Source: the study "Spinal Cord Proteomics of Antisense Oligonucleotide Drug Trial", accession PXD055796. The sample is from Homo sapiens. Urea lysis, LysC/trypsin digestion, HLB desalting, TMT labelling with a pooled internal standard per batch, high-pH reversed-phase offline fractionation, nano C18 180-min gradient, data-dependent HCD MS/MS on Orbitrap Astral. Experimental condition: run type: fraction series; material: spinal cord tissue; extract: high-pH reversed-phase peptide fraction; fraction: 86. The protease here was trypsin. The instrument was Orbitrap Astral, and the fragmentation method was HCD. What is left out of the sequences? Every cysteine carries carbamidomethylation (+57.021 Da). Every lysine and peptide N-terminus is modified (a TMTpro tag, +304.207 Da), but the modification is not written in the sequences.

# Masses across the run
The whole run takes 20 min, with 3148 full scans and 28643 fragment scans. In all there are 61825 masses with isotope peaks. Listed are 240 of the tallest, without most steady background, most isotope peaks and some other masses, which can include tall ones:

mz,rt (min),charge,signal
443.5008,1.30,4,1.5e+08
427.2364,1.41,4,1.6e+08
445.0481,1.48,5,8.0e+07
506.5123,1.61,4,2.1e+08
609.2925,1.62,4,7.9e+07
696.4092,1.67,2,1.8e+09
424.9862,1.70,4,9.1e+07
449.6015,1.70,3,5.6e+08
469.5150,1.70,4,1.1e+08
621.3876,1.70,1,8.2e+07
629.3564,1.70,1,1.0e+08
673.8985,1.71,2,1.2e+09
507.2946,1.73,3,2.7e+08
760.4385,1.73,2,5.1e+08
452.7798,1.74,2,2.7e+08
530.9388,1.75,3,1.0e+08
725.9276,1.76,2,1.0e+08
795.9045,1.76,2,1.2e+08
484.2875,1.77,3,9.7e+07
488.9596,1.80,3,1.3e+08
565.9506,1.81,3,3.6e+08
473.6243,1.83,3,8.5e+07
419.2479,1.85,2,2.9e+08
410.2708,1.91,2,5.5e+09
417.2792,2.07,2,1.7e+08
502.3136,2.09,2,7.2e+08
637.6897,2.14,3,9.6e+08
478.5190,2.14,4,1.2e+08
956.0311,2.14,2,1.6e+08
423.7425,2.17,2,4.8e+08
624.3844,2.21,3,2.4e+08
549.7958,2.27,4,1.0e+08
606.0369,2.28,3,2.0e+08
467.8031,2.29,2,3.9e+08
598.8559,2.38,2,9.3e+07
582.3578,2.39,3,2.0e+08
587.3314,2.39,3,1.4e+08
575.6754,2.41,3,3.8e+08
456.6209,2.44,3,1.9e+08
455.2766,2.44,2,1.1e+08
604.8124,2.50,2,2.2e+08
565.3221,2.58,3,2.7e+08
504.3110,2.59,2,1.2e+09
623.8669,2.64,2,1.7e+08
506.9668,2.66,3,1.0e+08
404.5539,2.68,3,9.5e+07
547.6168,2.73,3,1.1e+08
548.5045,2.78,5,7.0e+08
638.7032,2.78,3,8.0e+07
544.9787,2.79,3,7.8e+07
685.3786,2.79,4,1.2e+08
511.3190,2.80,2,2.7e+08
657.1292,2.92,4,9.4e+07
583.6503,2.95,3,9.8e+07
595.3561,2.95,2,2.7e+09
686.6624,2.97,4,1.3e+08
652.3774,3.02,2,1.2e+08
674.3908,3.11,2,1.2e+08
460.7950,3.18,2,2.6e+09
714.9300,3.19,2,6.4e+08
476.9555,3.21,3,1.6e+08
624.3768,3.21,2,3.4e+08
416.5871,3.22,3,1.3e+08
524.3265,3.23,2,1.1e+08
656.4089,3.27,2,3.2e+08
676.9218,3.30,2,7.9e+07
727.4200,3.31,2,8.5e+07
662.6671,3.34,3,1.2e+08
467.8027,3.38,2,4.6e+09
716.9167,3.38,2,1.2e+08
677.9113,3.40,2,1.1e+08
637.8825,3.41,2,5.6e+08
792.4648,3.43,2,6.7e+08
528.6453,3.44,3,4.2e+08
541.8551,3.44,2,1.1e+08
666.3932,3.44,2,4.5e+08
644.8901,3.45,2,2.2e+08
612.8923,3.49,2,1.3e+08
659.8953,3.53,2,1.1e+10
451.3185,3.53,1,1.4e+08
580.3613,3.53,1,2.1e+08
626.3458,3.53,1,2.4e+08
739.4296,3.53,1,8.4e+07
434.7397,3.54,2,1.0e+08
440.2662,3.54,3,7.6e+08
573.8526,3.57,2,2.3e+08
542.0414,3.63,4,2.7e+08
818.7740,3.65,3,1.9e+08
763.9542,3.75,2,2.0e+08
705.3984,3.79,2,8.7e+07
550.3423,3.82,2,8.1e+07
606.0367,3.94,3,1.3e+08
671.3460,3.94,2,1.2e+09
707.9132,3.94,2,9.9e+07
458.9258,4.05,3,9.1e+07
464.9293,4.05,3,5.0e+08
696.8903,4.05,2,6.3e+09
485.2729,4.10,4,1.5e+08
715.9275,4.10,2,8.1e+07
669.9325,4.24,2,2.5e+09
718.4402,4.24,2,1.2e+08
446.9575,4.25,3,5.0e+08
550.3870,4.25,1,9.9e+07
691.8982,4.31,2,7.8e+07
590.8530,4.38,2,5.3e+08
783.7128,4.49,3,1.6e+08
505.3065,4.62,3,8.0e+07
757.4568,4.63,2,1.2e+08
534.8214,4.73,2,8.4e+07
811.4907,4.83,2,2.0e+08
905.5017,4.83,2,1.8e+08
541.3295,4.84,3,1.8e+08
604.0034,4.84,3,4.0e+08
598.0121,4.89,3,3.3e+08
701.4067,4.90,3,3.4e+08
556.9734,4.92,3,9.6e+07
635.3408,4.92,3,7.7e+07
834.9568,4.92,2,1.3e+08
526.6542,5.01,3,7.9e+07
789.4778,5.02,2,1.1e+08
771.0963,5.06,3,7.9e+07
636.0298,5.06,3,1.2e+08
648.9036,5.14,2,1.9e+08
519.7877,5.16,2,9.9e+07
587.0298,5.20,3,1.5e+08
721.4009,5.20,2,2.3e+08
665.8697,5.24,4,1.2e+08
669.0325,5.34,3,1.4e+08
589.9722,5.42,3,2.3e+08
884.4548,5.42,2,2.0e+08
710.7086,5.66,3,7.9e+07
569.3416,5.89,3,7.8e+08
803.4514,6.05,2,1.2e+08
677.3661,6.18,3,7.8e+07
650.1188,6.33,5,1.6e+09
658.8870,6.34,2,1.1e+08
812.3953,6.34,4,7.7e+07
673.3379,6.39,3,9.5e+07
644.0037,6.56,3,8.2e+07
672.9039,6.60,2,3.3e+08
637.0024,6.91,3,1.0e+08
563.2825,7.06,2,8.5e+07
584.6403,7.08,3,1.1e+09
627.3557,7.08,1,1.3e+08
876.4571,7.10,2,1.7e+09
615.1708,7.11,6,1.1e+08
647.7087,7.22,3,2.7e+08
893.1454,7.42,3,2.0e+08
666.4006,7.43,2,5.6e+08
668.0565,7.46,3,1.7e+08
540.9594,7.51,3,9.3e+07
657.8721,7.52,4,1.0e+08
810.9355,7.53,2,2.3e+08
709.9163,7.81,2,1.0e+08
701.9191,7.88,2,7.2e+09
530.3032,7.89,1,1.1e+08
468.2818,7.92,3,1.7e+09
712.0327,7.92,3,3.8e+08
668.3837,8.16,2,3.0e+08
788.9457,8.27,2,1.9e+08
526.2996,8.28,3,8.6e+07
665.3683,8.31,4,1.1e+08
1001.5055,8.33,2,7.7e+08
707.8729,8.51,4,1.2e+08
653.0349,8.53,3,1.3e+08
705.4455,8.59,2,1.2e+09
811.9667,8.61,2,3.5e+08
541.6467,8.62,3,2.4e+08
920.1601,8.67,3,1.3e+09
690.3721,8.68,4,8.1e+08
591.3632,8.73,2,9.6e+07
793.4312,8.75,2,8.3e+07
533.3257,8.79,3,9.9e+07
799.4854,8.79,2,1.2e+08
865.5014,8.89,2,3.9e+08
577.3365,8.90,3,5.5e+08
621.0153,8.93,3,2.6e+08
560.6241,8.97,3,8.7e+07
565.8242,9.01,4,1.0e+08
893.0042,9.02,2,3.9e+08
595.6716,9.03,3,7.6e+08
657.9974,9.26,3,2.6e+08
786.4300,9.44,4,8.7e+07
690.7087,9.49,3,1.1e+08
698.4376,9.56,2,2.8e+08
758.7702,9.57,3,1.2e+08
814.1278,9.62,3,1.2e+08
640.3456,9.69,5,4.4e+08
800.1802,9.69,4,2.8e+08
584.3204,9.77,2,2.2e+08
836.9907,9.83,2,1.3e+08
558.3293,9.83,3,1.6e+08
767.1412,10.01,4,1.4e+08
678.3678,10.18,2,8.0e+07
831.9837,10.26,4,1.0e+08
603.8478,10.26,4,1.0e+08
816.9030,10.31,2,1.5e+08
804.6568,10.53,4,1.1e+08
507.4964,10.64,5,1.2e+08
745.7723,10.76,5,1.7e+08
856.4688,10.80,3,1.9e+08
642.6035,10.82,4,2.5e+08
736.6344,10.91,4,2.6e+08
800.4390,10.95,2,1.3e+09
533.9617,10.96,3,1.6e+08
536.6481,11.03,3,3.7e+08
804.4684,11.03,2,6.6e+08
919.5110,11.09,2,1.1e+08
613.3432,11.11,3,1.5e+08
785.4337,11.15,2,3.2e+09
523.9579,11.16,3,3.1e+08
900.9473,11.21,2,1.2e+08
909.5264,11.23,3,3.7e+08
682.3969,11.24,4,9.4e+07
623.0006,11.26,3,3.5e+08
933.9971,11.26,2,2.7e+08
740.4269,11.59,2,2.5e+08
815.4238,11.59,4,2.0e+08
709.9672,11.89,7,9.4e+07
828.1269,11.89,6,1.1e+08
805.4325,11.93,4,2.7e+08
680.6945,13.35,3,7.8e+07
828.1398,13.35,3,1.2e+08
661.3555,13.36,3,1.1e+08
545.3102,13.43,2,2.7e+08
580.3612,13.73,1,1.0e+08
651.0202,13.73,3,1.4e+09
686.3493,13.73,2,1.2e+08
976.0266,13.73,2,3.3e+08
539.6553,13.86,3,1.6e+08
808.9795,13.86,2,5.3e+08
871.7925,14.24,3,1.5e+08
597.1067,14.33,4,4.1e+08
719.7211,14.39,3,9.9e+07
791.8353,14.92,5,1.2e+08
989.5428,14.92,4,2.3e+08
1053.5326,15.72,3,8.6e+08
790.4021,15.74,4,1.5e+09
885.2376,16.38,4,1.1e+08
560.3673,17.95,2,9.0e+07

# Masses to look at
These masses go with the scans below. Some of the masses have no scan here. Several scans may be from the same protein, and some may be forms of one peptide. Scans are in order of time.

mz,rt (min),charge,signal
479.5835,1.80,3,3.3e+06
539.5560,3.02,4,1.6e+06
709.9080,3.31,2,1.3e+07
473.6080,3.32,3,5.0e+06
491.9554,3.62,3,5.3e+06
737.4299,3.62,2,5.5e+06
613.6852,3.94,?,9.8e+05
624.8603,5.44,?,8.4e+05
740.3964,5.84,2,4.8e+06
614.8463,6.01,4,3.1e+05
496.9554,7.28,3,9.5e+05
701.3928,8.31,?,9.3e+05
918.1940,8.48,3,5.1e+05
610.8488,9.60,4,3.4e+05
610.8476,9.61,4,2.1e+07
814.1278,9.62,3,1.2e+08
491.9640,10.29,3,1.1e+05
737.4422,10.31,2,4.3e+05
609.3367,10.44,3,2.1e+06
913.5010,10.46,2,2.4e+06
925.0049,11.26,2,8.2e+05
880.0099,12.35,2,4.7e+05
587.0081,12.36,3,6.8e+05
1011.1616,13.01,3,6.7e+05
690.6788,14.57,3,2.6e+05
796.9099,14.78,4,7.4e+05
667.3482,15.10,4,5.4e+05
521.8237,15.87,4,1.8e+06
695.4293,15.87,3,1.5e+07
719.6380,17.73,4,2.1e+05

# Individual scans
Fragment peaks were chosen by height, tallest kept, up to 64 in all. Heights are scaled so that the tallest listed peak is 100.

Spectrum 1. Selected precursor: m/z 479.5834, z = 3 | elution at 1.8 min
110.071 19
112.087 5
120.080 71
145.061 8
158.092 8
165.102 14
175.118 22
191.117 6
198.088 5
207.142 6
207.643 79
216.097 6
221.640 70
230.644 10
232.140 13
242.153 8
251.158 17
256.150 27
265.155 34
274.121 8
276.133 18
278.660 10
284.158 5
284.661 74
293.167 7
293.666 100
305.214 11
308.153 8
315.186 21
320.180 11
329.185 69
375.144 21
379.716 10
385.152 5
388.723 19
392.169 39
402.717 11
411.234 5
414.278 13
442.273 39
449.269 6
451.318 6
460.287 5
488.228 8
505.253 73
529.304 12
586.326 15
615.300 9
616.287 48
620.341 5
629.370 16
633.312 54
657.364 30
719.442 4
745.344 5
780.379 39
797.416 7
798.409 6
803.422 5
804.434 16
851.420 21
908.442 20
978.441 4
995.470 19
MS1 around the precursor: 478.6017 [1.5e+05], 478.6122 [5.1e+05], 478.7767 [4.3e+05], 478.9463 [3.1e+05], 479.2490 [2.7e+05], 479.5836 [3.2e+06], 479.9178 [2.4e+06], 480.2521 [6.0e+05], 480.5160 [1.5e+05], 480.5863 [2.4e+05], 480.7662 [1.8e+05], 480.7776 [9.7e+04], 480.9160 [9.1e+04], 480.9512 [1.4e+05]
ID: HSGAFQLCGR
Estimated probability: 0.99
Other possibilities: none in contention
Source protein: E3 ubiquitin-protein ligase UBR1 (UBR1, Q8IWV7)
Ions assigned:
110.071 immonium H
112.087 immonium R-NH3
120.080 immonium F
145.061 SG internal
158.092 y1-NH3
175.118 y1
198.088 SGA-H2O internal
216.097 SGA internal
221.640 b1 2+
232.140 y2
256.150 b2-H2O 2+
265.155 b2 2+
274.121 LC internal
276.133 FQ internal
284.661 b3-H2O 2+
293.666 b3 2+
305.214 intact tag
320.180 b4-H2O 2+
329.185 b4 2+
375.144 y3-NH3
392.169 y3
402.717 b5 2+
414.278 a1
442.273 b1
488.228 y4-NH3
505.253 y4
529.304 b2
586.326 b3
616.287 y5-NH3
629.370 a4
633.312 y5
657.364 b4
780.379 y6
804.434 b5
851.420 y7
908.442 y8
978.441 y9-NH3
995.470 y9

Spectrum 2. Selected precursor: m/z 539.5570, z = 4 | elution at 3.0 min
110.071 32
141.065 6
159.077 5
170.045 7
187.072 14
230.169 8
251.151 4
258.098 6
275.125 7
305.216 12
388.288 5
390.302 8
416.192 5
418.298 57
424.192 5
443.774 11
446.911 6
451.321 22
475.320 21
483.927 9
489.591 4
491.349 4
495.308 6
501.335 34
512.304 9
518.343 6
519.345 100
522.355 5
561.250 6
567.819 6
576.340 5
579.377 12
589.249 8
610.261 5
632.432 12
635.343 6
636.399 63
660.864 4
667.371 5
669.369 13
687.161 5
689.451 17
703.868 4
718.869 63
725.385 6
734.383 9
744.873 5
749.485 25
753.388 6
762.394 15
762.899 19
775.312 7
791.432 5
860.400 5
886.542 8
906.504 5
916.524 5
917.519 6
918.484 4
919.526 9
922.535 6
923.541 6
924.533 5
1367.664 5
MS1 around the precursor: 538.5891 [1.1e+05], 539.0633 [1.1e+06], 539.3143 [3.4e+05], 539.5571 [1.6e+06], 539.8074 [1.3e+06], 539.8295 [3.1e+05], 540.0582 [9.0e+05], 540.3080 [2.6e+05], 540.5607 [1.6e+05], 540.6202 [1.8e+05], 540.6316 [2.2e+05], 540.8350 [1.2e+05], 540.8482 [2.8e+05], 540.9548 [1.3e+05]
ID: LTIGEGQ[Deamidated]QHHLGGAK
Estimated probability: 0.70
Other possibilities: LTIGEGQQ[Deamidated]HHLGGAK (prob. 0.30)
Localization is not certain.
Source protein: Fibrinogen gamma chain (FGG, P02679)
Ions assigned (best match):
110.071 immonium H
159.077 GE-CO internal
187.072 GE internal
251.151 HL internal
275.125 HH internal
305.216 intact tag
390.302 a1
418.298 b1
443.774 y6 2+
451.321 y1
489.591 y11 3+
491.349 a2
501.335 b2-H2O
512.304 y7 2+
519.345 b2
522.355 y2
567.819 y8-NH3 2+
576.340 y8 2+
579.377 y3
632.432 b3
635.343 b9 2+
636.399 y4
669.369 y10 2+
689.451 b4
703.868 b10 2+
725.385 y11-NH3 2+
749.485 y5
753.388 y12-H2O 2+
762.394 y12 2+
762.899 y12 2+ isotope
886.542 y6

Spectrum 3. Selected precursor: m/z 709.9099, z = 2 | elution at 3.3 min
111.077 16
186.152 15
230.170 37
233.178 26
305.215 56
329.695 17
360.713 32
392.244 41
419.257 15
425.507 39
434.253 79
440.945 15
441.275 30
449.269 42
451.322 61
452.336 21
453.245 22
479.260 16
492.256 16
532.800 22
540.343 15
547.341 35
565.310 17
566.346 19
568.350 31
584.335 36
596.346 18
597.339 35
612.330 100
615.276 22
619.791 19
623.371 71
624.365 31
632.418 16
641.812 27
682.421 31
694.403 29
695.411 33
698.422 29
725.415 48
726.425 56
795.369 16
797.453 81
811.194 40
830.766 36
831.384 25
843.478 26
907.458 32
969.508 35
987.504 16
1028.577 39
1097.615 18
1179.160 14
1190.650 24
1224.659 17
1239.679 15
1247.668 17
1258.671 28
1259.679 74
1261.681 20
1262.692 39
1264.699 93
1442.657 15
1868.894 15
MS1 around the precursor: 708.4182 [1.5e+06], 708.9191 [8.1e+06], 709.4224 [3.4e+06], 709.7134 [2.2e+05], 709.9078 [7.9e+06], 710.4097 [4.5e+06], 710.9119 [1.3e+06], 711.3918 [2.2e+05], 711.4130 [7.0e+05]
ID: SGYLAGDK
Estimated probability: 0.99
Other possibilities: none in contention
Source protein: Moesin (MSN, P26038)
Ions assigned:
305.215 intact tag
392.244 b1
449.269 b2
451.322 y1
566.346 y2
584.335 a3
612.330 b3
623.371 y3
694.403 y4
725.415 b4

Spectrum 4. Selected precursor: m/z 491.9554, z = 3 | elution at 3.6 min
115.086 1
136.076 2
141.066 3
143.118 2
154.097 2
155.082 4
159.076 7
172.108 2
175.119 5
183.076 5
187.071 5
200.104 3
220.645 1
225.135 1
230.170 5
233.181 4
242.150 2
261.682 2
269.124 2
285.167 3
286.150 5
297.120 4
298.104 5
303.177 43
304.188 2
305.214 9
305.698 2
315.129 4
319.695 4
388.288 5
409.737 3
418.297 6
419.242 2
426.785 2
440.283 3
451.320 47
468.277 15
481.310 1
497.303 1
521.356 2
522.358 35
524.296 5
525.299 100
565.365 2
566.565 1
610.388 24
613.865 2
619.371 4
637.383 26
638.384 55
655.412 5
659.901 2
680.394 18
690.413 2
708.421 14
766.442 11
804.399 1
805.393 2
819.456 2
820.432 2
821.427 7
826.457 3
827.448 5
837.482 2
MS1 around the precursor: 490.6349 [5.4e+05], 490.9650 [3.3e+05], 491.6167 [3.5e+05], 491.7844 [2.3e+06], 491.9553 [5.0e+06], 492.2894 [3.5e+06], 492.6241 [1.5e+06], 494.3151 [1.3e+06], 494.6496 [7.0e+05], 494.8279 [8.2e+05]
ID: YGIQADAK
Estimated probability: 0.99
Other possibilities: none in contention
Source protein: Fermitin family homolog 2 (FERMT2, Q96AC1)
Ions assigned:
136.076 immonium Y
159.076 AD-CO internal
172.108 QA-CO internal
187.071 AD internal
200.104 QA internal
242.150 IQ internal
261.682 y2 2+
305.214 intact tag
315.129 QAD internal
409.737 y5-H2O 2+
440.283 a1
451.320 y1
468.277 b1
497.303 a2
522.358 y2
525.299 b2
610.388 a3
619.371 y3-H2O
637.383 y3
638.384 b3
690.413 y4-H2O
708.421 y4
766.442 b4
837.482 b5

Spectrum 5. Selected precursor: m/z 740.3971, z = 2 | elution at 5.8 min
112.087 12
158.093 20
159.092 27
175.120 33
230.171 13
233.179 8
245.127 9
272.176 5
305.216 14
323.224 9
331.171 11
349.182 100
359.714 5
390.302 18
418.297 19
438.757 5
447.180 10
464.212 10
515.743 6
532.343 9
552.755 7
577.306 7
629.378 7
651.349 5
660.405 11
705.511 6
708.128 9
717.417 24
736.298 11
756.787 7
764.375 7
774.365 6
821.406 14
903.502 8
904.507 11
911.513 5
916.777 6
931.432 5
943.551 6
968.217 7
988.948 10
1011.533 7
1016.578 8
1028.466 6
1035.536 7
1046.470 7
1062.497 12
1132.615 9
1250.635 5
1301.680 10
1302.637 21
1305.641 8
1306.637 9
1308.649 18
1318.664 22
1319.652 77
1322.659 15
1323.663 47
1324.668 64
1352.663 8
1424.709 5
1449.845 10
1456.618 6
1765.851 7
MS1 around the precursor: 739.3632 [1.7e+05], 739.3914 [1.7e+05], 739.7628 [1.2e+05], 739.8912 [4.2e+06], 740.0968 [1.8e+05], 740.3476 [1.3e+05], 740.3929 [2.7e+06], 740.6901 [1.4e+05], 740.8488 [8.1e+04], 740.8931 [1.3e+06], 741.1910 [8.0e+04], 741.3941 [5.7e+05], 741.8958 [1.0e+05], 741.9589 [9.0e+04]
ID: INQGWLDSSR
Estimated probability: 0.99
Other possibilities: none in contention
Source protein: Fermitin family homolog 2 (FERMT2, Q96AC1)
Ions assigned:
112.087 immonium R-NH3
158.093 y1-NH3
159.092 immonium W
175.120 y1
245.127 y2-NH3
305.216 intact tag
331.171 y3-H2O
349.182 y3
390.302 a1
418.297 b1
447.180 y4-NH3
464.212 y4
532.343 b2
660.405 b3
717.417 b4
903.502 b5
931.432 y8-NH3
1016.578 b6
1062.497 y9

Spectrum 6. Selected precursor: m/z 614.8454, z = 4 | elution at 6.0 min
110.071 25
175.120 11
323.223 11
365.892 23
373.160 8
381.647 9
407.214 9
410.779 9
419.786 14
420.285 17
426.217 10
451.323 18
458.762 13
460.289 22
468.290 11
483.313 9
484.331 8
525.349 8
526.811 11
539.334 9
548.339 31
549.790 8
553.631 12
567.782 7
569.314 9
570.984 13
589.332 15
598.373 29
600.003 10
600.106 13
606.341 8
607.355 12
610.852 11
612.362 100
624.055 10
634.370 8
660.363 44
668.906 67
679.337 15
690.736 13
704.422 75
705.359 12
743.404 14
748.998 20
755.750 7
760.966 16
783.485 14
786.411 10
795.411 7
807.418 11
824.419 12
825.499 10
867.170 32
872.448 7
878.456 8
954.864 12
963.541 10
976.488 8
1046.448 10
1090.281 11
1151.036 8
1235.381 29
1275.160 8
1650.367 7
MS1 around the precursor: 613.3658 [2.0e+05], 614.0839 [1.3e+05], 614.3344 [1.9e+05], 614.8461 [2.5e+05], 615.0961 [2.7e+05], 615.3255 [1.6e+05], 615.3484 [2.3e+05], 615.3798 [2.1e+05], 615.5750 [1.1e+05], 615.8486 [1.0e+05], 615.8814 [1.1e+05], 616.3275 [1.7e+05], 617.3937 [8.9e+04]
ID: KTQEQLALEM[Oxidation]AELTAR
Estimated probability: 0.99
Other possibilities: none in contention
Source protein: Moesin (MSN, P26038)
Ions assigned:
175.120 y1
410.779 b2-H2O 2+
419.786 b2 2+
460.289 y4
539.334 b4-H2O 2+
548.339 b4 2+
589.332 y5
612.362 b5 2+
660.363 y6
668.906 b6 2+
704.422 b7 2+
743.404 y7-CH4SO
760.966 b8 2+
807.418 y7
825.499 b9 2+
872.448 y8-CH4SO

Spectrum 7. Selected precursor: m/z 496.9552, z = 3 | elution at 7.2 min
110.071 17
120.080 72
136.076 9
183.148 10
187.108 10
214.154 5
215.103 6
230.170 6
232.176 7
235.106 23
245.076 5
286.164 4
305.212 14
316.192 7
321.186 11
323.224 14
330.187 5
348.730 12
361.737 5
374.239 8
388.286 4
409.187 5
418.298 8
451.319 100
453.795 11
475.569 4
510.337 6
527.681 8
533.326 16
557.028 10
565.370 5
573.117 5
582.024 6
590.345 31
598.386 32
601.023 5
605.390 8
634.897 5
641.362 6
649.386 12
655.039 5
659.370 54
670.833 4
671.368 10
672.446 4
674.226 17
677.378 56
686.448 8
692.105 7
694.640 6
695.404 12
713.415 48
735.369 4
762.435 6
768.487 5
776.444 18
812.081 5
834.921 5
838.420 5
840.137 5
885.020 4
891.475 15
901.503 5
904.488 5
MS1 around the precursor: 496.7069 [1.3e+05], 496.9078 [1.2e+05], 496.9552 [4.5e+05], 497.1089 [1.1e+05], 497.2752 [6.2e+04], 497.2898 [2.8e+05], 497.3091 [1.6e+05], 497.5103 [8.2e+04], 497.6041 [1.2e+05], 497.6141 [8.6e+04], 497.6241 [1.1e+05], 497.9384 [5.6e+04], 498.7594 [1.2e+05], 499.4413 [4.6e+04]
ID: LDGSVDFK
Estimated probability: 0.99
Other possibilities: none in contention
Source protein: Fibrinogen gamma chain (FGG, P02679)
Ions assigned:
120.080 immonium F
187.108 SV internal
215.103 VD internal
305.212 intact tag
418.298 b1
451.319 y1
533.326 b2
590.345 b3
598.386 y2
649.386 a4
659.370 b4-H2O
677.378 b4
695.404 y3-H2O
713.415 y3
776.444 b5
891.475 b6

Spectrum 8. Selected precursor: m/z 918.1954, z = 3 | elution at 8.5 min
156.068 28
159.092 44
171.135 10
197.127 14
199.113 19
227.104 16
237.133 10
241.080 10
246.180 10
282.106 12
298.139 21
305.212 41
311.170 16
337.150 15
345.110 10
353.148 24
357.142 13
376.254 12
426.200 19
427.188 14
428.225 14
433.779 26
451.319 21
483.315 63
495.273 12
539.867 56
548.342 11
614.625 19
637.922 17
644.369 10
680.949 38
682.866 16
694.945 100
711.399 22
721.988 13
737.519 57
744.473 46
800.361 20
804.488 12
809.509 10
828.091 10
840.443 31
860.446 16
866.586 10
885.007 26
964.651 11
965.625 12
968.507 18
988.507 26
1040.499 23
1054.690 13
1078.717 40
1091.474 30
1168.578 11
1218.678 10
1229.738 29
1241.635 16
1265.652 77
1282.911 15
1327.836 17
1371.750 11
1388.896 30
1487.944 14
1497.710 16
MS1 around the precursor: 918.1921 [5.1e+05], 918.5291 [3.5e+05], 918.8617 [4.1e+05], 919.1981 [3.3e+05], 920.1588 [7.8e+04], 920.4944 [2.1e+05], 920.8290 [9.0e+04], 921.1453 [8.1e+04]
ID: KEVIPVNVPEAQEEMK
Estimated probability: 0.99
Other possibilities: none in contention
Source protein: Bifunctional glutamate/proline--tRNA ligase (EPRS1, P07814)
Ions assigned:
197.127 PV internal
227.104 PE internal
298.139 PEA internal
305.212 intact tag
311.170 PVN internal
426.200 PEAQ internal
433.779 b2 2+
451.319 y1
483.315 b3 2+
539.867 b4 2+
637.922 b6 2+
682.866 y9 2+
694.945 b7 2+
711.399 y3
737.519 b1
744.473 b8 2+
840.443 y4
965.625 b3
968.507 y5
1078.717 b4
1168.578 y7
1265.652 y8
1388.896 b7
1487.944 b8

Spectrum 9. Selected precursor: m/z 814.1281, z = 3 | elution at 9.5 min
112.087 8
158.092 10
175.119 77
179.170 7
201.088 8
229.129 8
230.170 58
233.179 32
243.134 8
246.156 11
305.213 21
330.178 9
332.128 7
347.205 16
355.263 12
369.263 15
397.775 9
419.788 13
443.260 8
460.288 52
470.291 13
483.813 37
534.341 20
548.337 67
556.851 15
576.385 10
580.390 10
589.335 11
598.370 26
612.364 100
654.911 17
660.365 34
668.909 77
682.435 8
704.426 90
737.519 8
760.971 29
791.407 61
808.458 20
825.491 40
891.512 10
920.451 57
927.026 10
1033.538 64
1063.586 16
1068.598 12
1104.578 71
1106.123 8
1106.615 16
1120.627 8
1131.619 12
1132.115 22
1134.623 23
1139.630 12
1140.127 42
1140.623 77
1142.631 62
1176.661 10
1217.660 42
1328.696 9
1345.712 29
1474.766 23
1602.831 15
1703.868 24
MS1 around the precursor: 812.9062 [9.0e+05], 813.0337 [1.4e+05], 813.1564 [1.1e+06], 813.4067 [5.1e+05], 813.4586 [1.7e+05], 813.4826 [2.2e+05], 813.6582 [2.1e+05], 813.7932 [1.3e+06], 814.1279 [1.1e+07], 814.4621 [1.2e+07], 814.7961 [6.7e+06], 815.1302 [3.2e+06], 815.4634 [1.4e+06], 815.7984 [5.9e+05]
Against scan 6, the neutral mass is about 15.99 Da lighter. Recurring here: scan 6's b6 2+, b7 2+, b8 2+, b9 2+, y1, y4, y5 and y6.
ID: KTQEQLALEMAELTAR
Estimated probability: 0.99
Other possibilities: none in contention
Source protein: Moesin (MSN, P26038)
Ions assigned:
112.087 immonium R-NH3
158.092 y1-NH3
175.119 y1
201.088 AE internal
229.129 y2-NH3
243.134 LE internal
246.156 y2
305.213 intact tag
330.178 y3-NH3
332.128 EMA internal
347.205 y3
369.263 b1 2+
419.788 b2 2+
443.260 y4-NH3
460.288 y4
483.813 b3 2+
548.337 b4 2+
589.335 y5
612.364 b5 2+
660.365 y6
668.909 b6 2+
704.426 b7 2+
737.519 b1
760.971 b8 2+
791.407 y7
808.458 p-NH3 3+
825.491 b9 2+
920.451 y8
1033.538 y9
1104.578 y10
1217.660 y11
1328.696 y12-NH3
1345.712 y12
1474.766 y13
1602.831 y14
1703.868 y15

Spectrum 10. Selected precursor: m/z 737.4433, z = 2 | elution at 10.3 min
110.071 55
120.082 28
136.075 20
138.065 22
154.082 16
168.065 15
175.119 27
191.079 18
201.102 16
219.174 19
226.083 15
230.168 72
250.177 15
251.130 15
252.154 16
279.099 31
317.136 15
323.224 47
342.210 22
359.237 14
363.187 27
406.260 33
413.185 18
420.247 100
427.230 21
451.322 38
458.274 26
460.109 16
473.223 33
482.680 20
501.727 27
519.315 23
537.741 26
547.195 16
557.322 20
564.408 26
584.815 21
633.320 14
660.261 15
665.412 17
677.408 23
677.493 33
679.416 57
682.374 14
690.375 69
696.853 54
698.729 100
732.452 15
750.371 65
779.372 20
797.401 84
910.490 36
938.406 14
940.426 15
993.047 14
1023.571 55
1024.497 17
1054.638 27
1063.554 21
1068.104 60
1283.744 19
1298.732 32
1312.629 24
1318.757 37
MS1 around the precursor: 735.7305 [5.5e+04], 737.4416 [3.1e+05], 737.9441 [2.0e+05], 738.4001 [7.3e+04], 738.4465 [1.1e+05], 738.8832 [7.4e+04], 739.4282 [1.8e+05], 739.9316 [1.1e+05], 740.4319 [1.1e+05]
ID: DVYDLLK
Estimated probability: 0.98
Other possibilities: none in contention
Source protein: 26S proteasome non-ATPase regulatory subunit 1 (PSMD1, Q99460)
Ions assigned:
136.075 immonium Y
420.247 b1
451.322 y1
519.315 b2
564.408 y2
677.493 y3
682.374 b3
797.401 b4
910.490 b5
1023.571 b6
1054.638 y6

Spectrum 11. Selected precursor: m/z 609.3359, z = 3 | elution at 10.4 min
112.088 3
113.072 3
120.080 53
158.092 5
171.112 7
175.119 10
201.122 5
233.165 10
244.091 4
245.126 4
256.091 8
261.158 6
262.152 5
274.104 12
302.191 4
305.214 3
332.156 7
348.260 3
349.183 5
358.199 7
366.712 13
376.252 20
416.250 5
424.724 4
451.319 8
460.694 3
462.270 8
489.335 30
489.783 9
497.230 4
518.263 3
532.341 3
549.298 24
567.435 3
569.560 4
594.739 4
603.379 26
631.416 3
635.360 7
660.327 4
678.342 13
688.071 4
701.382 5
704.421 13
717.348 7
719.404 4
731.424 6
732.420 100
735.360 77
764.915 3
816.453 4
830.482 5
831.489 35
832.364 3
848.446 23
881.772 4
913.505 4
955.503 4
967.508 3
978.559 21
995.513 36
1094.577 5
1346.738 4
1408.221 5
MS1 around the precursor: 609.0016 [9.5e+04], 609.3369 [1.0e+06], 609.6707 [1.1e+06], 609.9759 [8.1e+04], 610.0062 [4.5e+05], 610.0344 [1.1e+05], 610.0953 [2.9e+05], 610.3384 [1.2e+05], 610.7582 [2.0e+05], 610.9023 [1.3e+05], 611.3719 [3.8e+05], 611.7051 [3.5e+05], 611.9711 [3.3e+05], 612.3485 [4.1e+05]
ID: ALNEVFIGESLSSR
Estimated probability: 0.99
Other possibilities: none in contention
Source protein: NAD kinase 2, mitochondrial (NADK2, Q4G0N4)
Ions assigned:
112.088 immonium R-NH3
120.080 immonium F
158.092 y1-NH3
171.112 IG internal
175.119 y1
201.122 SL internal
233.165 FI-CO internal
244.091 NE internal
245.126 y2-NH3
256.091 GES-H2O internal
261.158 FI internal
262.152 y2
274.104 GES internal
305.214 intact tag
332.156 y3-NH3
348.260 a1
349.183 y3
376.252 b1
424.724 y8 2+
462.270 y4
489.335 b2
549.298 y5
603.379 b3
660.327 y6-H2O
678.342 y6
704.421 a4
717.348 y7-H2O
732.420 b4
735.360 y7
831.489 b5
848.446 y8
913.505 p 2+
978.559 b6
995.513 y9
1094.577 y10
1346.738 b10-H2O

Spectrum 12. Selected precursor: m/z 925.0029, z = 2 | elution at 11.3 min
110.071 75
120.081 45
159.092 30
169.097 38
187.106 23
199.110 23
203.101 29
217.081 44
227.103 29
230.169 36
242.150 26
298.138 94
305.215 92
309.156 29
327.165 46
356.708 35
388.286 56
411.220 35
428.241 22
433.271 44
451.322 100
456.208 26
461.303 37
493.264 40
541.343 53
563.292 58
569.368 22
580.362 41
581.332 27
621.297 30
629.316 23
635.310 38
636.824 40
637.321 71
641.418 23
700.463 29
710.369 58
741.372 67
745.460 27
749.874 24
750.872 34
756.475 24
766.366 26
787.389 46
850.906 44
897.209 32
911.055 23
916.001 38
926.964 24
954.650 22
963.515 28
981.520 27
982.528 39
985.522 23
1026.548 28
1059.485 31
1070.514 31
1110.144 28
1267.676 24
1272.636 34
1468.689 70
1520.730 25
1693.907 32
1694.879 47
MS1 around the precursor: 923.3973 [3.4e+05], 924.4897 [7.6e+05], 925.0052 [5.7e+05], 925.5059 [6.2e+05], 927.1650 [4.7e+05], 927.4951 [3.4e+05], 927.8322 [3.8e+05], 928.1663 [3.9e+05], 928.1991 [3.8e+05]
ID: FEELSAWTEK via the M+1 peak
Estimated probability: 0.98
Other possibilities: none in contention
Source protein: Optineurin (OPTN, Q96CV9)
Ions assigned:
120.081 immonium F
159.092 immonium W
305.215 intact tag
451.322 y1
580.362 y2
581.332 b2
710.369 b3
916.001 p-NH3 2+
963.515 b6-H2O
981.520 b6
982.528 b6 isotope
1267.676 y8

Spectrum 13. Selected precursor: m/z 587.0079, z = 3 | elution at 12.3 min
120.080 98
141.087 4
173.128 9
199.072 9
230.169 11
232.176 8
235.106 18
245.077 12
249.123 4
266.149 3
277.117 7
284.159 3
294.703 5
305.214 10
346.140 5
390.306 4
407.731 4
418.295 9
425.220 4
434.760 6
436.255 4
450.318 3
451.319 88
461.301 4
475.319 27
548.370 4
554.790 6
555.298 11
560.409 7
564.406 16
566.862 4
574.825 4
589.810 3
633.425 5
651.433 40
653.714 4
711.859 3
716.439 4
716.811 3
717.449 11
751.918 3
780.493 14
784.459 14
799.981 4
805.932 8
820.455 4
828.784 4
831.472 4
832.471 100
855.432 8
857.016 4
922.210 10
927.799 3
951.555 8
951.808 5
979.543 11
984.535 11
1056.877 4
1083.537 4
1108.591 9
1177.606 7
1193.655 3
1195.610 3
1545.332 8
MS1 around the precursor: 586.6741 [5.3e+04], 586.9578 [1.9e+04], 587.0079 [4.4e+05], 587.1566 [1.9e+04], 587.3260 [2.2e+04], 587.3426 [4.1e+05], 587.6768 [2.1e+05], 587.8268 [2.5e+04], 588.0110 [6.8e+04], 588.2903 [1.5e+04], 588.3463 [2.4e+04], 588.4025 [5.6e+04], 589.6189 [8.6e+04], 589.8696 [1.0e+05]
ID: LGLEDFESLK
Estimated probability: 0.99
Other possibilities: none in contention
Source protein: Serine/threonine-protein kinase 38 (STK38, Q15208)
Ions assigned:
120.080 immonium F
245.077 ED internal
249.123 FE-CO internal
277.117 FE internal
305.214 intact tag
390.306 a1
418.295 b1
451.319 y1
475.319 b2
560.409 a3
564.406 y2
633.425 y3-H2O
651.433 y3
717.449 b4
780.493 y4
832.471 b5
979.543 b6
1108.591 b7
1177.606 b8-H2O
1195.610 b8

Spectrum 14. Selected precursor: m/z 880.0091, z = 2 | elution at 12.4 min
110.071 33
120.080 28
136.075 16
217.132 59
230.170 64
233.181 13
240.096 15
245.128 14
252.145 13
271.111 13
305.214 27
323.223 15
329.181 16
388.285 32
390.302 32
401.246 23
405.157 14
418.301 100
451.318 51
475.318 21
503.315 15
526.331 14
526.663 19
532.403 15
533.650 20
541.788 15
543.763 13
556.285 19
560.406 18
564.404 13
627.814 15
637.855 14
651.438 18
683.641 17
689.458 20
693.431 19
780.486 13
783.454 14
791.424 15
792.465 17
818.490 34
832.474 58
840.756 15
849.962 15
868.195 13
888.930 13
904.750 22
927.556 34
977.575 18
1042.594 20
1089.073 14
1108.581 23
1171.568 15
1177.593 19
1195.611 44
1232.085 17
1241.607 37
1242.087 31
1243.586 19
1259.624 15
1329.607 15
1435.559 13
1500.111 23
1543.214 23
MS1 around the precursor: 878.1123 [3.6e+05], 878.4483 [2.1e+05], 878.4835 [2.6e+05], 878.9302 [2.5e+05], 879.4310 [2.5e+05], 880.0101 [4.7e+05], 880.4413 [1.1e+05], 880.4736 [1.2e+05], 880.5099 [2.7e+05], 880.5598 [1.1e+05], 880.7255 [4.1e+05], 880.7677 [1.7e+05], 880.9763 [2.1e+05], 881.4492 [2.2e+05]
The same neutral mass as scan 13, in a different charge state and at about the same time. The peaks in common include that scan's b2, b5, b7, b8, y1, y2, y3 and y4.
ID: LGLEDFESLK
Estimated probability: 0.99
Other possibilities: none in contention
Source protein: Serine/threonine-protein kinase 38 (STK38, Q15208)
Ions assigned:
120.080 immonium F
305.214 intact tag
390.302 a1
418.301 b1
451.318 y1
475.318 b2
560.406 a3
564.404 y2
651.438 y3
780.486 y4
832.474 b5
927.556 y5
1042.594 y6
1108.581 b7
1177.593 b8-H2O
1195.611 b8

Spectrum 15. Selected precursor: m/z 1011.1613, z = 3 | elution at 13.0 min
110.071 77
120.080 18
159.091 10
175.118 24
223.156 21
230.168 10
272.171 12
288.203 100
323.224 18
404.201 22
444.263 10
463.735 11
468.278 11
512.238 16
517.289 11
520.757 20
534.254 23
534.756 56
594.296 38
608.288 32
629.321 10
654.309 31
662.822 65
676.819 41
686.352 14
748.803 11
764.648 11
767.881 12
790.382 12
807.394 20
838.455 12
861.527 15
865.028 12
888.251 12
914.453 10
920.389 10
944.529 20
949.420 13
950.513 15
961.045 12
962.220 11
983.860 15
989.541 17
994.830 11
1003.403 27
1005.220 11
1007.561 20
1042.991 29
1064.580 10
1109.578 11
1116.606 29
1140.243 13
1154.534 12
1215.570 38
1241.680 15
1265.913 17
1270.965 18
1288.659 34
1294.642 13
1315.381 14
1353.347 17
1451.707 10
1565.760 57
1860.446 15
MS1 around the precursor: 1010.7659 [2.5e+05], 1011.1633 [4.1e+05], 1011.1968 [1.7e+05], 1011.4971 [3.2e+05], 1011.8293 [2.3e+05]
ID: YSHDFNFHINYGDLGFLGPEDLR via the M+1 peak
Estimated probability: 0.99
Other possibilities: none in contention
Source protein: Hypoxia up-regulated protein 1 (HYOU1, Q9Y4L1)
Ions assigned:
110.071 immonium H
120.080 immonium F
175.118 y1
288.203 y2
404.201 b4 2+
468.278 b1
534.756 b6 2+
608.288 b7 2+
629.321 y5
676.819 b8 2+
686.352 y6
790.382 b10 2+
807.394 b4
949.420 b13-NH3 2+
1042.991 b15 2+
1116.606 y10
1215.570 b7
1288.659 y12
1451.707 y13
1565.760 y14

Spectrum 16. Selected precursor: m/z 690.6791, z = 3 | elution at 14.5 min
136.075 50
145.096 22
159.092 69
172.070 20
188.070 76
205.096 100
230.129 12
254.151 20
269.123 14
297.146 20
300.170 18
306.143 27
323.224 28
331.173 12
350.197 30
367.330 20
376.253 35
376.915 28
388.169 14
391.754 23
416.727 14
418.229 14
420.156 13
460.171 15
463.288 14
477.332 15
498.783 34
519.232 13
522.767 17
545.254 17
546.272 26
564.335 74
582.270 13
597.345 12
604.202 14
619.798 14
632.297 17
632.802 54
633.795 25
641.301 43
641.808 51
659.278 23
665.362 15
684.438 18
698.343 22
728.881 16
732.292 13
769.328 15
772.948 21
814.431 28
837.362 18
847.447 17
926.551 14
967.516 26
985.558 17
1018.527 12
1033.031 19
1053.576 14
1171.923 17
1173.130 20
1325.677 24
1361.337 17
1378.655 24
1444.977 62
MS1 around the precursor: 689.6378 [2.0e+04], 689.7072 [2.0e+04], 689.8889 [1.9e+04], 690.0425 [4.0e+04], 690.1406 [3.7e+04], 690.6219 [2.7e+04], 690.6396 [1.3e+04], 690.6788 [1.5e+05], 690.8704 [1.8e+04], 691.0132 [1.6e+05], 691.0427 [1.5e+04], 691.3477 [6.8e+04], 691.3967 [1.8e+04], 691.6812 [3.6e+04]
ID: ASTPNGYDNGIIWATW
Estimated probability: 0.60
Other possibilities: none in contention
Source protein: Fibrinogen gamma chain (FGG, P02679), if the peptide is right
Ions assigned:
136.075 immonium Y
159.092 immonium W
205.096 y1
269.123 PNG internal
306.143 y2
376.253 b1
463.288 b2
545.254 y4-H2O
564.335 b3
814.431 b6-H2O

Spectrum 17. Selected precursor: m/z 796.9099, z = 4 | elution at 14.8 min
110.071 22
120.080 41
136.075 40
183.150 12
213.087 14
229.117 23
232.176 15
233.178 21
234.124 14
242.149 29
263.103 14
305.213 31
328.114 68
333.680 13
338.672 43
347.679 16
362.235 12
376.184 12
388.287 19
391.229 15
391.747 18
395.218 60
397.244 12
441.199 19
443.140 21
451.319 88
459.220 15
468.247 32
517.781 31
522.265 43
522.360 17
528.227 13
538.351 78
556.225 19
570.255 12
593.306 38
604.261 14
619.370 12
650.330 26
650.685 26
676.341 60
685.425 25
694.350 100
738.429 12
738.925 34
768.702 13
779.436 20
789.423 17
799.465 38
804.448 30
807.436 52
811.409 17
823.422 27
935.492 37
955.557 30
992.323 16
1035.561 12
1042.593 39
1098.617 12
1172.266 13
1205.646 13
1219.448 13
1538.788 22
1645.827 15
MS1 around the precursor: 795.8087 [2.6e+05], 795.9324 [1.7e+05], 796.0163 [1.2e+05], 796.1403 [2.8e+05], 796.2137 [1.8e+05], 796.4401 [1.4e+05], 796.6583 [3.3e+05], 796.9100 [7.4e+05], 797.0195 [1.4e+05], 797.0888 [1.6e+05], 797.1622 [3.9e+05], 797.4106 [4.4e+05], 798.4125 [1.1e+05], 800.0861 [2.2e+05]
ID: GCATLQVEIFDPDDLYSGVNFSK via the M+1 peak
Estimated probability: 0.99
Other possibilities: none in contention
Source protein: Rho guanine nucleotide exchange factor 6 (ARHGEF6, Q15052)
Ions assigned:
120.080 immonium F
136.075 immonium Y
213.087 DP internal
229.117 VE internal
242.149 LQ internal
263.103 FD internal
305.213 intact tag
328.114 DPD internal
362.235 b1
376.184 IFD internal
391.229 y4-H2O 2+
441.199 PDDL internal
443.140 DPDD internal
451.319 y1
522.265 b2
538.351 y2
593.306 b3
604.261 PDDLY internal
676.341 b4-H2O
685.425 y3
694.350 b4
779.436 a5
789.423 b5-H2O
799.465 y4
807.436 b5
823.422 y12 2+
935.492 b6
955.557 y6
1042.593 y7
1205.646 y8
1538.788 b11
1645.827 y12

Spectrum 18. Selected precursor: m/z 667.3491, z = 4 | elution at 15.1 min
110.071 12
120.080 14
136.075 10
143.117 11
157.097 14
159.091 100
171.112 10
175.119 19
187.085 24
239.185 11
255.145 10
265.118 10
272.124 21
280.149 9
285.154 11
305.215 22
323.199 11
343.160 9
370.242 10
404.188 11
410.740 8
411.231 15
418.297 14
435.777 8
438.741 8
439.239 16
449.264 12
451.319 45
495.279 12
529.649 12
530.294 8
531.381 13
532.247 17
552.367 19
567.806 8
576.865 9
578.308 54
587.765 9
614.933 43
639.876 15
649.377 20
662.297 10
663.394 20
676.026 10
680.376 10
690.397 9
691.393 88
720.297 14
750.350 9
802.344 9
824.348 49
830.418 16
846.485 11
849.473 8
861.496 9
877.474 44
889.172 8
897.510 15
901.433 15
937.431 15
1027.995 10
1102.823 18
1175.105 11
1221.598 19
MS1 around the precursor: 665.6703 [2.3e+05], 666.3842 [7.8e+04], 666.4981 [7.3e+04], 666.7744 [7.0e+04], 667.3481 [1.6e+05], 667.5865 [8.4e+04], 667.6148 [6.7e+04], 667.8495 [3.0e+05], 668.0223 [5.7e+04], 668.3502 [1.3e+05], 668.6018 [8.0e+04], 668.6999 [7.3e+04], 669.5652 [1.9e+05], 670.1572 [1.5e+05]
ID: GSELWLGVDALGLNIYEQNDR
Estimated probability: 0.99
Other possibilities: none in contention
Source protein: Moesin (MSN, P26038)
Ions assigned:
136.075 immonium Y
159.091 immonium W
175.119 y1
272.124 GVD internal
285.154 GLN internal
305.215 intact tag
343.160 GVDA internal
404.188 y3
449.264 b2
532.247 y4
578.308 b3
663.394 a4
691.393 b4
824.348 y6
830.418 y15-NH3 2+
849.473 a5
877.474 b5
937.431 y7
1221.598 y10

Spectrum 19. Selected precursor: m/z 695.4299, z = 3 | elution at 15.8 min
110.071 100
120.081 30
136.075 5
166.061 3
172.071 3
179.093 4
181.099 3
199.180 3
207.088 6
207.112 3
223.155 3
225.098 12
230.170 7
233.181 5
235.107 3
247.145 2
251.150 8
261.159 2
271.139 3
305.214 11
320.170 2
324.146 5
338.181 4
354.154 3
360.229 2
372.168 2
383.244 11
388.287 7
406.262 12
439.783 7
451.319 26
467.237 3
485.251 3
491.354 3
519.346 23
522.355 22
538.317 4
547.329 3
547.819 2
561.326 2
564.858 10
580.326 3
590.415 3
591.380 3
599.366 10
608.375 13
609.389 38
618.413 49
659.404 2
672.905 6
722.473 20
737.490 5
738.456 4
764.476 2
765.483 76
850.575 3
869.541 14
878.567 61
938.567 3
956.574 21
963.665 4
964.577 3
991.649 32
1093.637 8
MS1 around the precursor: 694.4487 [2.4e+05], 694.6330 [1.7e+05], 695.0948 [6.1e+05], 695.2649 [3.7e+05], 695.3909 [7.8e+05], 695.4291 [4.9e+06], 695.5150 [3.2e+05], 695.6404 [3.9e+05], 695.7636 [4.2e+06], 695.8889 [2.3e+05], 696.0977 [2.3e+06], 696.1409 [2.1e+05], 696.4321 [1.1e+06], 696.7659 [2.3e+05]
ID: TIVFIIHSFLSAK
Estimated probability: 0.99
Other possibilities: none in contention
Source protein: Alpha-1-syntrophin (SNTA1, Q13424)
Ions assigned:
110.071 immonium H
120.081 immonium F
207.088 HS-H2O internal
207.112 SF-CO internal
223.155 IH-CO internal
225.098 HS internal
235.107 SF internal
247.145 VF internal
251.150 IH internal
261.159 FI internal
305.214 intact tag
320.170 IHS-H2O internal
338.181 IHS internal
354.154 HSF-H2O internal
360.229 IVF internal
372.168 HSF internal
406.262 b1
451.319 y1
485.251 IHSF internal
491.354 a2
519.346 b2
522.355 y2
538.317 y7-H2O 2+
564.858 b7 2+
590.415 a3
591.380 y3-H2O
599.366 b8-H2O 2+
608.375 b8 2+
609.389 y3
618.413 b3
672.905 b9-H2O 2+
722.473 y4
737.490 a4
738.456 b10 2+
765.483 b4
850.575 a5
869.541 y5
878.567 b5
938.567 y6-H2O
956.574 y6
991.649 b6
1093.637 y7

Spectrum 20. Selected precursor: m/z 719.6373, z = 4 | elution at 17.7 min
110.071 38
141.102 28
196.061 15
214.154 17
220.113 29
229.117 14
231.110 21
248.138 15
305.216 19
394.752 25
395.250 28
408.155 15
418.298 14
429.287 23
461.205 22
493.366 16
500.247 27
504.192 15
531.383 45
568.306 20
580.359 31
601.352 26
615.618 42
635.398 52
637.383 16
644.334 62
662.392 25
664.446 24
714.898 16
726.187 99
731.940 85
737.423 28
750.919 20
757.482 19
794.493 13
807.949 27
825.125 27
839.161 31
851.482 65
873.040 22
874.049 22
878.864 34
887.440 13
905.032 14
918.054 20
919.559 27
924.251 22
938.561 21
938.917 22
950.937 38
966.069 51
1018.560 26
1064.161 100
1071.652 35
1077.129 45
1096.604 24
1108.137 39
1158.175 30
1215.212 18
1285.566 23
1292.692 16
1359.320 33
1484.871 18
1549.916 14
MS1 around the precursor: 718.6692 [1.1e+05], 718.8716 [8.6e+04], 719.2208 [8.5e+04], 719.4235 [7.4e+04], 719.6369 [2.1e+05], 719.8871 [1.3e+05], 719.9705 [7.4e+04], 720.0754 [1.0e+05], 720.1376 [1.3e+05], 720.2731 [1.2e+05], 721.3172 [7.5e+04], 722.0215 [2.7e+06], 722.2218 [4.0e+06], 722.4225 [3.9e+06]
ID: LIPEMDQIFTEVEMTTLEK
Estimated probability: 0.90
Other possibilities: none in contention
Source protein: Hypoxia up-regulated protein 1 (HYOU1, Q9Y4L1)
Ions assigned:
305.216 intact tag
418.298 b1
531.383 b2
580.359 y2
757.482 b4
794.493 y4

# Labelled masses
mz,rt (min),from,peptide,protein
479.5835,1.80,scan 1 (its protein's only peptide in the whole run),HSGAFQLCGR,UBR1 (rests on one peptide)
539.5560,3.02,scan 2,LTIGEGQ[Deamidated]QHHLGGAK (site uncertain),FGG
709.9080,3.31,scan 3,SGYLAGDK,MSN
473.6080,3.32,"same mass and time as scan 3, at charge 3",SGYLAGDK,MSN
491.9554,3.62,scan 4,YGIQADAK,FERMT2
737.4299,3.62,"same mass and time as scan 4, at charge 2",YGIQADAK,FERMT2
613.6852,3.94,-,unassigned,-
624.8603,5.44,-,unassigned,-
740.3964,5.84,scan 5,INQGWLDSSR,FERMT2
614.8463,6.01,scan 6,KTQEQLALEM[Oxidation]AELTAR,MSN
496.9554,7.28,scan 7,LDGSVDFK,FGG
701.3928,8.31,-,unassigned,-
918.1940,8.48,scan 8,KEVIPVNVPEAQEEMK,EPRS1
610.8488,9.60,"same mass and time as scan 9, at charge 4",KTQEQLALEMAELTAR,MSN
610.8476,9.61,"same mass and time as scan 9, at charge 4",KTQEQLALEMAELTAR,MSN
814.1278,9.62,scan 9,KTQEQLALEMAELTAR,MSN
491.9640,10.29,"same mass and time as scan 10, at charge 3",DVYDLLK,PSMD1
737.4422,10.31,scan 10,DVYDLLK,PSMD1
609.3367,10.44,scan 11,ALNEVFIGESLSSR,NADK2
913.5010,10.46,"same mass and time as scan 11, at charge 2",ALNEVFIGESLSSR,NADK2
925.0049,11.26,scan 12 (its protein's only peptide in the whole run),FEELSAWTEK via the M+1 peak,OPTN (rests on one peptide)
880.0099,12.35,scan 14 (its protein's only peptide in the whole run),LGLEDFESLK,STK38 (rests on one peptide)
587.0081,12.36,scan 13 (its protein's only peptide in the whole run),LGLEDFESLK,STK38 (rests on one peptide)
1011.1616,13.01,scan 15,YSHDFNFHINYGDLGFLGPEDLR via the M+1 peak,HYOU1
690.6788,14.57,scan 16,ASTPNGYDNGIIWATW (uncertain),"FGG, if the peptide is right"
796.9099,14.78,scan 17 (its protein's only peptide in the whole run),GCATLQVEIFDPDDLYSGVNFSK via the M+1 peak,ARHGEF6 (rests on one peptide)
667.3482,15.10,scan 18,GSELWLGVDALGLNIYEQNDR,MSN
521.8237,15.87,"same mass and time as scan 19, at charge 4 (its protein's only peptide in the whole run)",TIVFIIHSFLSAK,SNTA1 (rests on one peptide)
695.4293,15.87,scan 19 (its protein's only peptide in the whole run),TIVFIIHSFLSAK,SNTA1 (rests on one peptide)
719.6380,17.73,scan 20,LIPEMDQIFTEVEMTTLEK,HYOU1

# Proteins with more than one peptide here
- Scans 2 and 7: 2 peptides of Fibrinogen gamma chain (FGG, P02679). These scans cover residues 224-231 and 418-432 of its 453 residues. Scan 16 may belong here too.
- Scans 3, 6, 9 and 18: 3 peptides of Moesin (MSN, P26038). These scans cover residues 144-151, 213-233 and 412-427 of its 577 residues.
- Scans 4 and 5: 2 peptides of Fermitin family homolog 2 (FERMT2, Q96AC1). These scans cover residues 82-89 and 248-257 of its 680 residues.
- Scans 15 and 20: 2 peptides of Hypoxia up-regulated protein 1 (HYOU1, Q9Y4L1). These scans cover residues 487-509 and 841-859 of its 999 residues.